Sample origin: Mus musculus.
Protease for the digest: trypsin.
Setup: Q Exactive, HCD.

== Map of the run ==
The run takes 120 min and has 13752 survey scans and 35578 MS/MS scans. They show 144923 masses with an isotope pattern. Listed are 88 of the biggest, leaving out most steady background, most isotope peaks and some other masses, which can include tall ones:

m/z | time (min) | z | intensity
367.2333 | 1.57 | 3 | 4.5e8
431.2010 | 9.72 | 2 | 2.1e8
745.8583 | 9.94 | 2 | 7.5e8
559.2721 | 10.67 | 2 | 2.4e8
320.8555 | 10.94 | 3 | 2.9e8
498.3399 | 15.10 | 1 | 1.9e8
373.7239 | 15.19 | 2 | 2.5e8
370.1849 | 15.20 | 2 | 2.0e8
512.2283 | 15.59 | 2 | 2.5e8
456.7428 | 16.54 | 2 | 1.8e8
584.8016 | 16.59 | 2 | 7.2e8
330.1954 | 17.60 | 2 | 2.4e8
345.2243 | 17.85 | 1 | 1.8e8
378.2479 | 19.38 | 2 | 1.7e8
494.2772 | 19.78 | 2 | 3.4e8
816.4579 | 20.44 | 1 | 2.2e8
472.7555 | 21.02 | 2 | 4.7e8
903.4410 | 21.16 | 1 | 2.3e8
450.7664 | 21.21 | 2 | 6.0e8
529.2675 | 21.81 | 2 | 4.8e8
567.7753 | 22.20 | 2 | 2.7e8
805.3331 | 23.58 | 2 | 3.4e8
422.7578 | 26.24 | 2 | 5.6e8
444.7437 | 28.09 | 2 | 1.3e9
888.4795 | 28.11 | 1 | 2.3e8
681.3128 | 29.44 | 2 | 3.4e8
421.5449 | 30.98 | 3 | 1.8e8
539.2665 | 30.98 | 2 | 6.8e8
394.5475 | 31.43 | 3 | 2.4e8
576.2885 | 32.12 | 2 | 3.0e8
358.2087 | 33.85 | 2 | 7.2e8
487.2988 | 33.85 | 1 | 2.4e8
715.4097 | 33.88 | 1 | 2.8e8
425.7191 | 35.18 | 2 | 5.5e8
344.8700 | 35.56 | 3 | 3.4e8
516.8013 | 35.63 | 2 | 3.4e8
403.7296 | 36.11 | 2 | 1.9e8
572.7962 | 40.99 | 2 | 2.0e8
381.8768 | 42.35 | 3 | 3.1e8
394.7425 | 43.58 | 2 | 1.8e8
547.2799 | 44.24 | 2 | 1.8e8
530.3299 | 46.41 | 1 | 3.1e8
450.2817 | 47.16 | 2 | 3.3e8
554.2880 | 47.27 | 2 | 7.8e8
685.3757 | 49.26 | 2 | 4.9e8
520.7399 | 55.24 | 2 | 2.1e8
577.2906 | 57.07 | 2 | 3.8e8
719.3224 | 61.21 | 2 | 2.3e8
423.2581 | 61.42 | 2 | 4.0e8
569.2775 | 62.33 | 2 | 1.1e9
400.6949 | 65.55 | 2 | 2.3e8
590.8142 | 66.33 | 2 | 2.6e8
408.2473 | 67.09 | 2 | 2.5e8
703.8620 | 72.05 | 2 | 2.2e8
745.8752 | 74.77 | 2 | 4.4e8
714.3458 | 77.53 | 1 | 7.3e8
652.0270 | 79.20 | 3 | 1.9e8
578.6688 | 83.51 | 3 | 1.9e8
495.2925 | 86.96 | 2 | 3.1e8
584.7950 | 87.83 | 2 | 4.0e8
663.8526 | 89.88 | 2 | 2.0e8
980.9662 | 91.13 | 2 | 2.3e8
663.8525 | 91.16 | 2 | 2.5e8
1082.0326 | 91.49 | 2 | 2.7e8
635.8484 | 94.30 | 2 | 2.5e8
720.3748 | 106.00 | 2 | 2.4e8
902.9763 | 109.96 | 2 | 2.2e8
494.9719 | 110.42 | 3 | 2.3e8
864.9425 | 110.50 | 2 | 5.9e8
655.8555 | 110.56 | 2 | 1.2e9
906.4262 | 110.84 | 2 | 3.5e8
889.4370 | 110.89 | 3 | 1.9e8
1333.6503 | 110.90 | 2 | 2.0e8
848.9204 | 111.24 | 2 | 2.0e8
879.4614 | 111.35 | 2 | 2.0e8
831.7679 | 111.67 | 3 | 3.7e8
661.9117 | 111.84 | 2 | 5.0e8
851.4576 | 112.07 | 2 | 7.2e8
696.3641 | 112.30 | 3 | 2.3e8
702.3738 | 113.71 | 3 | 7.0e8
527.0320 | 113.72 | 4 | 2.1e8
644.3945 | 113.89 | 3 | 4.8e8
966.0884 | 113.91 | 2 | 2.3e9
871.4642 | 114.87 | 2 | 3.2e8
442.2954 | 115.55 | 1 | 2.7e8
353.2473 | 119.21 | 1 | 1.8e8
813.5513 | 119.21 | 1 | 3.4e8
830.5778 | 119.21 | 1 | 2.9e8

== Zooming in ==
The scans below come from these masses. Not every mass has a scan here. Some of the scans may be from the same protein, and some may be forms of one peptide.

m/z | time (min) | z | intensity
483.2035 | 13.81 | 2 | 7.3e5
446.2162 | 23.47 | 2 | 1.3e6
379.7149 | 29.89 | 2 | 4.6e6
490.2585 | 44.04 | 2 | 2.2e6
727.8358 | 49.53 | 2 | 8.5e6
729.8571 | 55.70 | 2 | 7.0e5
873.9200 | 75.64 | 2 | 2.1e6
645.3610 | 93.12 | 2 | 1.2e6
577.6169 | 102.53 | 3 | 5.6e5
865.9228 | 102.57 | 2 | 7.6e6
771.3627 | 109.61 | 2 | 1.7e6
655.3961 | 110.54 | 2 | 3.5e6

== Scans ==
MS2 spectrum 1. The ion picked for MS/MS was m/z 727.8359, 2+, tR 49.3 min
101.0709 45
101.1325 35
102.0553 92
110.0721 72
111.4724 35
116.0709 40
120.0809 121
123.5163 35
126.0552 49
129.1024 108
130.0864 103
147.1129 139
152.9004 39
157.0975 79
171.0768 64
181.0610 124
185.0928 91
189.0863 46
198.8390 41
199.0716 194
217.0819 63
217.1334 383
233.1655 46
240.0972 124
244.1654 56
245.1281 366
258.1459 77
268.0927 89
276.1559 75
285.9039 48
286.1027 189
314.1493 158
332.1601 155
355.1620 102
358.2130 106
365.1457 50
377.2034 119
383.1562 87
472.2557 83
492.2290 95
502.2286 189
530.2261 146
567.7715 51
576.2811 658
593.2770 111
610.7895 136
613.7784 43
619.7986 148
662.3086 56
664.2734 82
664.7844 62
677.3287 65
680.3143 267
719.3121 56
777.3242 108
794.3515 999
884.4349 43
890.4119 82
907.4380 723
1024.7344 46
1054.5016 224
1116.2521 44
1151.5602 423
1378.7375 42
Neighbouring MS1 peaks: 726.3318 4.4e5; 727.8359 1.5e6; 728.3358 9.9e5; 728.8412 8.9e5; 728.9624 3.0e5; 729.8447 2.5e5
ID: ESSPFINSTDTEK
Assignment confidence: very strong, 99%
Other candidates: n/a
From: Solute carrier family 12 member 5 (Slc12a5, Q91V14)
Ion assignments:
101.0709 45 ?
101.1325 35 ?
102.0553 92 a1
110.0721 72 ?
111.4724 35 ?
116.0709 40 ?
120.0809 121 F immonium
123.5163 35 ?
126.0552 49 ?
129.1024 108 y1-H2O
130.0864 103 y1-NH3
147.1129 139 y1
152.9004 39 ?
157.0975 79 internal SP-CO
171.0768 64 ?
181.0610 124 ?
185.0928 91 internal SP
189.0863 46 a2
198.8390 41 ?
199.0716 194 b2-H2O
217.0819 63 b2
217.1334 383 internal PF-CO
233.1655 46 ?
240.0972 124 ?
244.1654 56 ?
245.1281 366 internal PF
258.1459 77 y2-H2O
268.0927 89 ?
276.1559 75 y2
285.9039 48 ?
286.1027 189 b3-H2O
314.1493 158 internal SPF-H2O
332.1601 155 internal SPF
355.1620 102 ?
358.2130 106 internal PFI
365.1457 50 ?
377.2034 119 y3
383.1562 87 b4-H2O
472.2557 83 internal PFIN
492.2290 95 y4
502.2286 189 ?
530.2261 146 b5-H2O
567.7715 51 y10-NH3^2+
576.2811 658 y10^2+
593.2770 111 y5
610.7895 136 y11-H2O^2+
613.7784 43 ?
619.7986 148 y11^2+
662.3086 56 ?
664.2734 82 ?
664.7844 62 ?
677.3287 65 ?
680.3143 267 y6
719.3121 56 ?
777.3242 108 y7-NH3
794.3515 999 y7
884.4349 43 ?
890.4119 82 y8-NH3
907.4380 723 y8
1024.7344 46 ?
1054.5016 224 y9
1116.2521 44 ?
1151.5602 423 y10
1378.7375 42 ?

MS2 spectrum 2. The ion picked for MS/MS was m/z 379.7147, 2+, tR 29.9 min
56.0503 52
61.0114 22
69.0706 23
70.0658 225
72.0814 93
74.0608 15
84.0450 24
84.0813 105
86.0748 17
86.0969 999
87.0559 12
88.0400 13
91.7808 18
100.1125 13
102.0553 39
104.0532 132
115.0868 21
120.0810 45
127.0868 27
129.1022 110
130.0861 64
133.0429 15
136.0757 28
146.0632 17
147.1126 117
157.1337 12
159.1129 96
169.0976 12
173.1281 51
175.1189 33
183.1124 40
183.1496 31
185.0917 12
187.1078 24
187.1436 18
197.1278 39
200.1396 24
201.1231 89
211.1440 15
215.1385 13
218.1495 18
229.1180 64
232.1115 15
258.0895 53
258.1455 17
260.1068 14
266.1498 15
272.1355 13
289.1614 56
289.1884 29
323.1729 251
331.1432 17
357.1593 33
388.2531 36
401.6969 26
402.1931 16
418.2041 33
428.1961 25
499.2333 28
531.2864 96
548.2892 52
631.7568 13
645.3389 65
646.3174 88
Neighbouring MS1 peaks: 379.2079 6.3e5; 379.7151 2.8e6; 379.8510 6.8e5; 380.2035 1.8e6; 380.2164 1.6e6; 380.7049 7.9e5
ID: LPC(cam)VAAK
Assignment confidence: very strong, 99%
Other candidates: n/a
From: Citrate synthase, mitochondrial (Cs, Q9CZU6)
Ion assignments:
56.0503 52 ?
61.0114 22 ?
69.0706 23 ?
70.0658 225 P immonium
72.0814 93 V immonium
74.0608 15 ?
84.0450 24 ?
84.0813 105 K-NH3 immonium
86.0748 17 ?
86.0969 999 L/I immonium
87.0559 12 ?
88.0400 13 ?
91.7808 18 ?
100.1125 13 ?
102.0553 39 ?
104.0532 132 ?
115.0868 21 ?
120.0810 45 ?
127.0868 27 ?
129.1022 110 y1-H2O
130.0861 64 y1-NH3
133.0429 15 C(cam) immonium
136.0757 28 ?
146.0632 17 ?
147.1126 117 y1
157.1337 12 ?
159.1129 96 ?
169.0976 12 ?
173.1281 51 ?
175.1189 33 ?
183.1124 40 ?
183.1496 31 a2
185.0917 12 ?
187.1078 24 ?
187.1436 18 ?
197.1278 39 ?
200.1396 24 y2-H2O
201.1231 89 y2-NH3
211.1440 15 b2
215.1385 13 ?
218.1495 18 y2
229.1180 64 ?
232.1115 15 internal C(cam)V-CO
258.0895 53 internal PC(cam)
258.1455 17 ?
260.1068 14 internal C(cam)V
266.1498 15 ?
272.1355 13 ?
289.1614 56 ?
289.1884 29 y3
323.1729 251 y6^2+
331.1432 17 internal C(cam)VA
357.1593 33 internal PC(cam)V
388.2531 36 y4
401.6969 26 ?
402.1931 16 ?
418.2041 33 ?
428.1961 25 internal PC(cam)VA
499.2333 28 internal PC(cam)VAA
531.2864 96 ?
548.2892 52 y5
631.7568 13 ?
645.3389 65 y6
646.3174 88 ?

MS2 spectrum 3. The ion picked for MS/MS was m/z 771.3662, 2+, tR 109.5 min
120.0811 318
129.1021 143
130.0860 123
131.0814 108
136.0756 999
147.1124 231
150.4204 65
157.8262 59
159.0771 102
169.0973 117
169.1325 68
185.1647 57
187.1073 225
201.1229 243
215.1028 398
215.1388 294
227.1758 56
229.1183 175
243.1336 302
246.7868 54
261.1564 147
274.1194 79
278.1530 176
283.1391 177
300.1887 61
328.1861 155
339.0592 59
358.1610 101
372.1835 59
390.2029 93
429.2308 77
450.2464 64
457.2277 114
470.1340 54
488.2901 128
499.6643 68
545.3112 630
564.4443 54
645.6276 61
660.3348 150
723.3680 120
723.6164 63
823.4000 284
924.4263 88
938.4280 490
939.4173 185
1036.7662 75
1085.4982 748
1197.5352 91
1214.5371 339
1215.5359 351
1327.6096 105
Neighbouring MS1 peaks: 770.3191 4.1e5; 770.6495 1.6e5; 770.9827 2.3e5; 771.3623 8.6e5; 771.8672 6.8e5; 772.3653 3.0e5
ID: VDIEFDYDGPLMK
Assignment confidence: very strong, 99%
Other candidates: n/a
From: 4-aminobutyrate aminotransferase, mitochondrial (Abat, P61922)
Ion assignments:
120.0811 318 F immonium
129.1021 143 y1-H2O
130.0860 123 y1-NH3
131.0814 108 ?
136.0756 999 Y immonium
147.1124 231 y1
150.4204 65 ?
157.8262 59 ?
159.0771 102 ?
169.0973 117 ?
169.1325 68 ?
185.1647 57 ?
187.1073 225 a2
201.1229 243 internal DI-CO
215.1028 398 b2
215.1388 294 internal IE-CO
227.1758 56 ?
229.1183 175 internal DI
243.1336 302 internal IE
246.7868 54 ?
261.1564 147 ?
274.1194 79 ?
278.1530 176 y2
283.1391 177 ?
300.1887 61 a3
328.1861 155 b3
339.0592 59 ?
358.1610 101 internal DIE
372.1835 59 ?
390.2029 93 internal IEF
429.2308 77 a4
450.2464 64 ?
457.2277 114 b4
470.1340 54 ?
488.2901 128 y4
499.6643 68 ?
545.3112 630 y5
564.4443 54 ?
645.6276 61 ?
660.3348 150 y6
723.3680 120 ?
723.6164 63 ?
823.4000 284 y7
924.4263 88 ?
938.4280 490 y8
939.4173 185 ?
1036.7662 75 ?
1085.4982 748 y9
1197.5352 91 ?
1214.5371 339 y10
1215.5359 351 y10 M+1
1327.6096 105 y11

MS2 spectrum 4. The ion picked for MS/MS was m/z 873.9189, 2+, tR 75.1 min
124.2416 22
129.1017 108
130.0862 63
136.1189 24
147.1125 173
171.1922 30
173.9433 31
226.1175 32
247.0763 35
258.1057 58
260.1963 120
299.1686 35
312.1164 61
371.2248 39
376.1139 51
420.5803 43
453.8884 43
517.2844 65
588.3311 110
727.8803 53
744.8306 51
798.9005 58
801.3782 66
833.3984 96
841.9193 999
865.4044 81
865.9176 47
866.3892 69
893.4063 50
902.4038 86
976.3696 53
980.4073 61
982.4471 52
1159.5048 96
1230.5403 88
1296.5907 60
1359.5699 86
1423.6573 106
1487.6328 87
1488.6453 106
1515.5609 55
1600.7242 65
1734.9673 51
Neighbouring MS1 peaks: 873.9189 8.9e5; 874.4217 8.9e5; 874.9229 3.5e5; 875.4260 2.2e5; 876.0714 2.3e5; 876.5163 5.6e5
ID: (ac)-GEM(ox)EQLRQEAEQLK
Assignment confidence: very strong, 99%
Other candidates: n/a
From: Guanine nucleotide-binding protein G(I)/G(S)/G(T) subunit beta-3 (Gnb3, Q61011)
Ion assignments:
124.2416 22 ?
129.1017 108 y1-H2O
130.0862 63 y1-NH3
136.1189 24 ?
147.1125 173 y1
171.1922 30 ?
173.9433 31 ?
226.1175 32 ?
247.0763 35 ?
258.1057 58 ?
260.1963 120 y2
299.1686 35 ?
312.1164 61 b3-CH4SO
371.2248 39 y3-NH3
376.1139 51 b3
420.5803 43 ?
453.8884 43 ?
517.2844 65 ?
588.3311 110 y5
727.8803 53 ?
744.8306 51 ?
798.9005 58 ?
801.3782 66 ?
833.3984 96 ?
841.9193 999 precursor-CH4SO^2+
865.4044 81 precursor-NH3^2+
865.9176 47 ?
866.3892 69 ?
893.4063 50 ?
902.4038 86 b7
976.3696 53 ?
980.4073 61 ?
982.4471 52 ?
1159.5048 96 b9
1230.5403 88 b10
1296.5907 60 ?
1359.5699 86 b11
1423.6573 106 ?
1487.6328 87 b12
1488.6453 106 b12 M+1
1515.5609 55 ?
1600.7242 65 b13
1734.9673 51 ?

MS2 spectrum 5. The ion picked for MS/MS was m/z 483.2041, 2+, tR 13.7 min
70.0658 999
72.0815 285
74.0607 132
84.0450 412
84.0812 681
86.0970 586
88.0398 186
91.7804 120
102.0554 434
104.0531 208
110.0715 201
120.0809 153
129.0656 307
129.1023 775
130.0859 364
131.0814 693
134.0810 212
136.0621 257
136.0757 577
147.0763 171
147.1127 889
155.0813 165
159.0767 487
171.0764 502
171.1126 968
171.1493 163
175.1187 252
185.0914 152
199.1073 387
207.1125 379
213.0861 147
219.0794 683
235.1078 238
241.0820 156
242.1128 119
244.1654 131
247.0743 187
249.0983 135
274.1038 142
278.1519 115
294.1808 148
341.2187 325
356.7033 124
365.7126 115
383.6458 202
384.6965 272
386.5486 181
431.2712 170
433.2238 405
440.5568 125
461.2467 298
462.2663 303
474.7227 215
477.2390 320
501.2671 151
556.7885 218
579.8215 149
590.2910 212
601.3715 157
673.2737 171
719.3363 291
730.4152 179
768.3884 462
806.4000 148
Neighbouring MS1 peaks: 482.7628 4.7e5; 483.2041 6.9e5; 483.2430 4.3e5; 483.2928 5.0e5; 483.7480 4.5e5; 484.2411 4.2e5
ID: DMEEASQR
Assignment confidence: strong, 90%
Other candidates: n/a
From: Cyclin-dependent kinase inhibitor 1B (Cdkn1b, P46414)
Ion assignments:
70.0658 999 ?
72.0815 285 ?
74.0607 132 ?
84.0450 412 E-H2O immonium
84.0812 681 ?
86.0970 586 ?
88.0398 186 a1
91.7804 120 ?
102.0554 434 E immonium
104.0531 208 M immonium
110.0715 201 ?
120.0809 153 ?
129.0656 307 ?
129.1023 775 ?
130.0859 364 ?
131.0814 693 ?
134.0810 212 ?
136.0621 257 ?
136.0757 577 ?
147.0763 171 ?
147.1127 889 ?
155.0813 165 ?
159.0767 487 ?
171.0764 502 ?
171.1126 968 ?
171.1493 163 ?
175.1187 252 y1
185.0914 152 ?
199.1073 387 ?
207.1125 379 ?
213.0861 147 ?
219.0794 683 a2
235.1078 238 ?
241.0820 156 ?
242.1128 119 ?
244.1654 131 ?
247.0743 187 b2
249.0983 135 ?
274.1038 142 ?
278.1519 115 ?
294.1808 148 ?
341.2187 325 ?
356.7033 124 ?
365.7126 115 ?
383.6458 202 ?
384.6965 272 ?
386.5486 181 ?
431.2712 170 ?
433.2238 405 ?
440.5568 125 ?
461.2467 298 y4
462.2663 303 ?
474.7227 215 ?
477.2390 320 ?
501.2671 151 ?
556.7885 218 ?
579.8215 149 ?
590.2910 212 y5
601.3715 157 ?
673.2737 171 ?
719.3363 291 y6
730.4152 179 ?
768.3884 462 ?
806.4000 148 ?

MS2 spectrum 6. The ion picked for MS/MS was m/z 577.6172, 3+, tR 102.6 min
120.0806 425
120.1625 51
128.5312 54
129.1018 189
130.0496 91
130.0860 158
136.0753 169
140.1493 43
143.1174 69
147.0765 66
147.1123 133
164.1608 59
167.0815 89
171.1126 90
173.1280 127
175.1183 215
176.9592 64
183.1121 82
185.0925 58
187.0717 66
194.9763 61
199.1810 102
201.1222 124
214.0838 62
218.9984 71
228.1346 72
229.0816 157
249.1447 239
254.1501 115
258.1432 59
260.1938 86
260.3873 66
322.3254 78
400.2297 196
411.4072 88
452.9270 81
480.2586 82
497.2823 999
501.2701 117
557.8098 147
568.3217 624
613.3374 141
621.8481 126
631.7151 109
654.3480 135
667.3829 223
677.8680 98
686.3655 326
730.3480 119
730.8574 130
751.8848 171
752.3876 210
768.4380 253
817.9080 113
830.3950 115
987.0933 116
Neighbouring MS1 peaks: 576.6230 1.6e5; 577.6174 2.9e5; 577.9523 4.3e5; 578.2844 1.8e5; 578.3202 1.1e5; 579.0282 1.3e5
ID: (ac)-GEMEQLRQEAEQLK
Assignment confidence: very strong, 99%
Other candidates: n/a
From: Guanine nucleotide-binding protein G(I)/G(S)/G(T) subunit beta-3 (Gnb3, Q61011)
Ion assignments:
120.0806 425 ?
120.1625 51 ?
128.5312 54 ?
129.1018 189 y1-H2O
130.0496 91 ?
130.0860 158 y1-NH3
136.0753 169 ?
140.1493 43 ?
143.1174 69 ?
147.0765 66 ?
147.1123 133 y1
164.1608 59 ?
167.0815 89 ?
171.1126 90 ?
173.1280 127 ?
175.1183 215 ?
176.9592 64 ?
183.1121 82 ?
185.0925 58 ?
187.0717 66 ?
194.9763 61 ?
199.1810 102 ?
201.1222 124 ?
214.0838 62 ?
218.9984 71 ?
228.1346 72 ?
229.0816 157 b2
249.1447 239 ?
254.1501 115 ?
258.1432 59 ?
260.1938 86 y2
260.3873 66 ?
322.3254 78 ?
400.2297 196 ?
411.4072 88 ?
452.9270 81 ?
480.2586 82 ?
497.2823 999 ?
501.2701 117 y8^2+
557.8098 147 y9^2+
568.3217 624 ?
613.3374 141 y10-NH3^2+
621.8481 126 y10^2+
631.7151 109 ?
654.3480 135 ?
667.3829 223 ?
677.8680 98 ?
686.3655 326 y11^2+
730.3480 119 ?
730.8574 130 ?
751.8848 171 y12^2+
752.3876 210 y12^2+ M+1
768.4380 253 ?
817.9080 113 ?
830.3950 115 ?
987.0933 116 ?

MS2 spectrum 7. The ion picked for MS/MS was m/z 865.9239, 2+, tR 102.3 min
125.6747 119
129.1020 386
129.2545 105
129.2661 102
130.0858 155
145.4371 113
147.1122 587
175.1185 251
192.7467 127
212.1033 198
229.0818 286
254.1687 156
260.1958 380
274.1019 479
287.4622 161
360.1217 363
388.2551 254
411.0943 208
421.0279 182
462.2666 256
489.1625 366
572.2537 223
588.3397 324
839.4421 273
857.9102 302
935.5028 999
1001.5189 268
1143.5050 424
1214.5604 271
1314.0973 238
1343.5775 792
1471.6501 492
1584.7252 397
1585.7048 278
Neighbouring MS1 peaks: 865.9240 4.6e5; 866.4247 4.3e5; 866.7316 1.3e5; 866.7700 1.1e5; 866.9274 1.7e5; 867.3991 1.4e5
Same neutral mass as scan 6, at another charge and at about the same time. The peaks in common include that scan's b2, y1 and y2.
ID: (ac)-GEMEQLRQEAEQLK
Assignment confidence: very strong, 99%
Other candidates: n/a
From: Guanine nucleotide-binding protein G(I)/G(S)/G(T) subunit beta-3 (Gnb3, Q61011)
Ion assignments:
125.6747 119 ?
129.1020 386 y1-H2O
129.2545 105 ?
129.2661 102 ?
130.0858 155 y1-NH3
145.4371 113 ?
147.1122 587 y1
175.1185 251 ?
192.7467 127 ?
212.1033 198 ?
229.0818 286 b2
254.1687 156 ?
260.1958 380 y2
274.1019 479 ?
287.4622 161 ?
360.1217 363 b3
388.2551 254 y3
411.0943 208 ?
421.0279 182 ?
462.2666 256 ?
489.1625 366 b4
572.2537 223 b9^2+
588.3397 324 y5
839.4421 273 ?
857.9102 302 ?
935.5028 999 ?
1001.5189 268 y8
1143.5050 424 b9
1214.5604 271 b10
1314.0973 238 ?
1343.5775 792 b11
1471.6501 492 b12
1584.7252 397 b13
1585.7048 278 ?

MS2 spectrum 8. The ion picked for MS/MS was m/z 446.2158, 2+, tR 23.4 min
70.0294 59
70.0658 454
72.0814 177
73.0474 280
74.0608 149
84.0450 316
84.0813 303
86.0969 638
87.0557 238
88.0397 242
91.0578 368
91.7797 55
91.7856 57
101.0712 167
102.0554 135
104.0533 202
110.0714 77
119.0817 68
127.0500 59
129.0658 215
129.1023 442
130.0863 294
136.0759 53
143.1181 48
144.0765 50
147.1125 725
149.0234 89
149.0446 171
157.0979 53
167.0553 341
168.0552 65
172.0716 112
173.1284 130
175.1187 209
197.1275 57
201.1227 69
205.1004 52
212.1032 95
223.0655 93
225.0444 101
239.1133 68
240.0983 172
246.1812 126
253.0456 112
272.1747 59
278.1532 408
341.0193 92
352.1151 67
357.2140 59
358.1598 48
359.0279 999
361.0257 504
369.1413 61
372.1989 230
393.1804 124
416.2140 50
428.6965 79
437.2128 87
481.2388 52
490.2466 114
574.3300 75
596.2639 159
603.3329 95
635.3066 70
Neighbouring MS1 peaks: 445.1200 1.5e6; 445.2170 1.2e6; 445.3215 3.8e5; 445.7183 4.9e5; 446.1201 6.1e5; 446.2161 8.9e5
ID: QQEIDMK
Assignment confidence: very strong, 98%
Other candidates: n/a
From: Unconventional myosin-VI (Myo6, Q64331)
Ion assignments:
70.0294 59 ?
70.0658 454 ?
72.0814 177 ?
73.0474 280 ?
74.0608 149 ?
84.0450 316 E-H2O immonium
84.0813 303 K-NH3 immonium
86.0969 638 L/I immonium
87.0557 238 ?
88.0397 242 D immonium
91.0578 368 ?
91.7797 55 ?
91.7856 57 ?
101.0712 167 a1
102.0554 135 E immonium
104.0533 202 M immonium
110.0714 77 ?
119.0817 68 ?
127.0500 59 ?
129.0658 215 ?
129.1023 442 y1-H2O
130.0863 294 y1-NH3
136.0759 53 ?
143.1181 48 ?
144.0765 50 ?
147.1125 725 y1
149.0234 89 ?
149.0446 171 ?
157.0979 53 ?
167.0553 341 ?
168.0552 65 ?
172.0716 112 ?
173.1284 130 ?
175.1187 209 ?
197.1275 57 ?
201.1227 69 ?
205.1004 52 ?
212.1032 95 ?
223.0655 93 ?
225.0444 101 ?
239.1133 68 b2-H2O
240.0983 172 b2-NH3
246.1812 126 ?
253.0456 112 ?
272.1747 59 ?
278.1532 408 y2
341.0193 92 ?
352.1151 67 ?
357.2140 59 ?
358.1598 48 internal EID
359.0279 999 ?
361.0257 504 ?
369.1413 61 b3-NH3
372.1989 230 ?
393.1804 124 y3
416.2140 50 ?
428.6965 79 ?
437.2128 87 precursor-H2O^2+
481.2388 52 b4-H2O
490.2466 114 ?
574.3300 75 ?
596.2639 159 b5-H2O
603.3329 95 ?
635.3066 70 y5

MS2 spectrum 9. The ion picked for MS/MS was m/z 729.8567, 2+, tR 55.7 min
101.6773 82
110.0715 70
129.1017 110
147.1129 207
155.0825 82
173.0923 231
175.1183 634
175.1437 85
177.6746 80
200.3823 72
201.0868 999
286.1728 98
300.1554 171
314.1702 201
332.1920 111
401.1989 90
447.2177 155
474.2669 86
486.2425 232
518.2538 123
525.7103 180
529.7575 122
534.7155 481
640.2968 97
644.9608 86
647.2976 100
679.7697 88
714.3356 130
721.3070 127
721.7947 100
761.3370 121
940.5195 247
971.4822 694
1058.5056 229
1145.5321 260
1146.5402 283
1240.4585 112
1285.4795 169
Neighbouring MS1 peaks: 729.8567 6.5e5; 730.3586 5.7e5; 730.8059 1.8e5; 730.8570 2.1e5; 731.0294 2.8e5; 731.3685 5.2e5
ID: AELSSPLNEADGQK
Assignment confidence: very strong, 99%
Other candidates: n/a
From: BBSome complex member BBS2 (Bbs2, Q9CWF6)
Ion assignments:
101.6773 82 ?
110.0715 70 ?
129.1017 110 y1-H2O
147.1129 207 y1
155.0825 82 ?
173.0923 231 a2
175.1183 634 ?
175.1437 85 ?
177.6746 80 ?
200.3823 72 ?
201.0868 999 b2
286.1728 98 a3
300.1554 171 ?
314.1702 201 b3
332.1920 111 y3
401.1989 90 b4
447.2177 155 y4
474.2669 86 ?
486.2425 232 y9^2+
518.2538 123 y5
525.7103 180 ?
529.7575 122 y10^2+
534.7155 481 ?
640.2968 97 ?
644.9608 86 ?
647.2976 100 y6
679.7697 88 ?
714.3356 130 ?
721.3070 127 ?
721.7947 100 ?
761.3370 121 y7
940.5195 247 ?
971.4822 694 y9
1058.5056 229 y10
1145.5321 260 y11
1146.5402 283 y11 M+1
1240.4585 112 ?
1285.4795 169 ?

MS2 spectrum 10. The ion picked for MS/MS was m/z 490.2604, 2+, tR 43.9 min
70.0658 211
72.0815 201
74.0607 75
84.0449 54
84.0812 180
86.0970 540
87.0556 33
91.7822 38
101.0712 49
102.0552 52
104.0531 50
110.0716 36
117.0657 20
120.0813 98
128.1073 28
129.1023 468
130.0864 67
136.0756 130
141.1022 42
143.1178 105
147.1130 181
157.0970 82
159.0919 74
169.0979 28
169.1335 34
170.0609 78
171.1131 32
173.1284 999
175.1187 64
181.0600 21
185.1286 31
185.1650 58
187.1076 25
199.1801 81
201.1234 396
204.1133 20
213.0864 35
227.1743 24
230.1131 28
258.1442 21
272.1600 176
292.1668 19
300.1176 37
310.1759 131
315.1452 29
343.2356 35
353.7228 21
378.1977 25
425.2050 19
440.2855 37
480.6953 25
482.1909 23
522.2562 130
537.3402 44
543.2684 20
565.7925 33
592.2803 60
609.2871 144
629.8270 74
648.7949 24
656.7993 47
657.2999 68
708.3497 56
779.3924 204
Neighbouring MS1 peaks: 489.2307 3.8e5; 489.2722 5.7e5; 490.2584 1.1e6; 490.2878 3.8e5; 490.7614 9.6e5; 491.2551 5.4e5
ID: SLAVSPDYK
Assignment confidence: very strong, 99%
Other candidates: n/a
From: Guanine nucleotide-binding protein G(I)/G(S)/G(T) subunit beta-3 (Gnb3, Q61011)
Ion assignments:
70.0658 211 P immonium
72.0815 201 V immonium
74.0607 75 ?
84.0449 54 ?
84.0812 180 K-NH3 immonium
86.0970 540 L/I immonium
87.0556 33 ?
91.7822 38 ?
101.0712 49 ?
102.0552 52 ?
104.0531 50 ?
110.0716 36 ?
117.0657 20 ?
120.0813 98 ?
128.1073 28 ?
129.1023 468 y1-H2O
130.0864 67 y1-NH3
136.0756 130 Y immonium
141.1022 42 ?
143.1178 105 internal AV-CO
147.1130 181 y1
157.0970 82 ?
159.0919 74 ?
169.0979 28 internal VS-H2O
169.1335 34 ?
170.0609 78 ?
171.1131 32 internal AV
173.1284 999 a2
175.1187 64 ?
181.0600 21 ?
185.1286 31 internal LA
185.1650 58 ?
187.1076 25 internal VS
199.1801 81 ?
201.1234 396 b2
204.1133 20 ?
213.0864 35 internal PD
227.1743 24 ?
230.1131 28 ?
258.1442 21 internal AVS
272.1600 176 b3
292.1668 19 y2-H2O
300.1176 37 internal SPD
310.1759 131 y2
315.1452 29 ?
343.2356 35 ?
353.7228 21 ?
378.1977 25 ?
425.2050 19 y3
440.2855 37 ?
480.6953 25 ?
482.1909 23 ?
522.2562 130 y4
537.3402 44 ?
543.2684 20 ?
565.7925 33 ?
592.2803 60 ?
609.2871 144 y5
629.8270 74 ?
648.7949 24 ?
656.7993 47 ?
657.2999 68 ?
708.3497 56 y6
779.3924 204 y7

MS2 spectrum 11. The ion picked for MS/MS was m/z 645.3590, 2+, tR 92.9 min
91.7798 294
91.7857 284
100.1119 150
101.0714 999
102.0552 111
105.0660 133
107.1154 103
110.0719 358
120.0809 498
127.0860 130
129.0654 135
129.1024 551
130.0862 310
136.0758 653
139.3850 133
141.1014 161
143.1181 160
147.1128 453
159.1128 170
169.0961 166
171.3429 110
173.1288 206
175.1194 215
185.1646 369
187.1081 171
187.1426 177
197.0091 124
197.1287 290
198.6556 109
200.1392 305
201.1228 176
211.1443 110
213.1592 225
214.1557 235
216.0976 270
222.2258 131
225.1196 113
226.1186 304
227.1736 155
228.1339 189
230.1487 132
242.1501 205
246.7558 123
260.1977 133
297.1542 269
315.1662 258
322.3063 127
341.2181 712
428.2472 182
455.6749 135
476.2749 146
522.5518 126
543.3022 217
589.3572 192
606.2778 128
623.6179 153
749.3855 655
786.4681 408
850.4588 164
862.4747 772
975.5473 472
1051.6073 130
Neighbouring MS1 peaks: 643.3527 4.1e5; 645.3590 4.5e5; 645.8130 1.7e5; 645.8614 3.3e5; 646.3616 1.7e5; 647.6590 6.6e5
ID: VSQLLC(cam)LESIK
Assignment confidence: very strong, 99%
Other candidates: n/a
From: ADP-ribosylation factor-like protein 6 (Arl6, O88848)
Ion assignments:
91.7798 294 ?
91.7857 284 ?
100.1119 150 ?
101.0714 999 Q immonium
102.0552 111 E immonium
105.0660 133 ?
107.1154 103 ?
110.0719 358 ?
120.0809 498 ?
127.0860 130 ?
129.0654 135 ?
129.1024 551 y1-H2O
130.0862 310 y1-NH3
136.0758 653 ?
139.3850 133 ?
141.1014 161 ?
143.1181 160 ?
147.1128 453 y1
159.1128 170 a2
169.0961 166 b2-H2O
171.3429 110 ?
173.1288 206 ?
175.1194 215 ?
185.1646 369 ?
187.1081 171 b2
187.1426 177 ?
197.0091 124 ?
197.1287 290 ?
198.6556 109 ?
200.1392 305 ?
201.1228 176 ?
211.1443 110 ?
213.1592 225 ?
214.1557 235 ?
216.0976 270 ?
222.2258 131 ?
225.1196 113 ?
226.1186 304 ?
227.1736 155 ?
228.1339 189 ?
230.1487 132 ?
242.1501 205 ?
246.7558 123 ?
260.1977 133 y2
297.1542 269 b3-H2O
315.1662 258 b3
322.3063 127 ?
341.2181 712 ?
428.2472 182 b4
455.6749 135 ?
476.2749 146 y4
522.5518 126 ?
543.3022 217 y9-H2O^2+
589.3572 192 y5
606.2778 128 ?
623.6179 153 ?
749.3855 655 y6
786.4681 408 ?
850.4588 164 ?
862.4747 772 y7
975.5473 472 y8
1051.6073 130 ?

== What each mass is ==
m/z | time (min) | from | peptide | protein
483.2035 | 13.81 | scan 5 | DMEEASQR | Cdkn1b
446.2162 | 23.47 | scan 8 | QQEIDMK | Myo6
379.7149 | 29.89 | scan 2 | LPC(cam)VAAK | Cs
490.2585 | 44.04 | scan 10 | SLAVSPDYK | Gnb3
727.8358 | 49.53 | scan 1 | ESSPFINSTDTEK | Slc12a5
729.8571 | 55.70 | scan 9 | AELSSPLNEADGQK | Bbs2
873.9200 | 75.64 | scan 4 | (ac)-GEM(ox)EQLRQEAEQLK | Gnb3
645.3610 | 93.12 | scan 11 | VSQLLC(cam)LESIK | Arl6
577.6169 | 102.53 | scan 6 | (ac)-GEMEQLRQEAEQLK | Gnb3
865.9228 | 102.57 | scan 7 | (ac)-GEMEQLRQEAEQLK | Gnb3
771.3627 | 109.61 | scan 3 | VDIEFDYDGPLMK | Abat
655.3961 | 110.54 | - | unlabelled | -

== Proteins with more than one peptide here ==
- Scans 4, 6, 7 and 10: 2 peptides of Guanine nucleotide-binding protein G(I)/G(S)/G(T) subunit beta-3 (Gnb3, Q61011). These scans cover residues 2-15 and 189-197 of its 340 residues.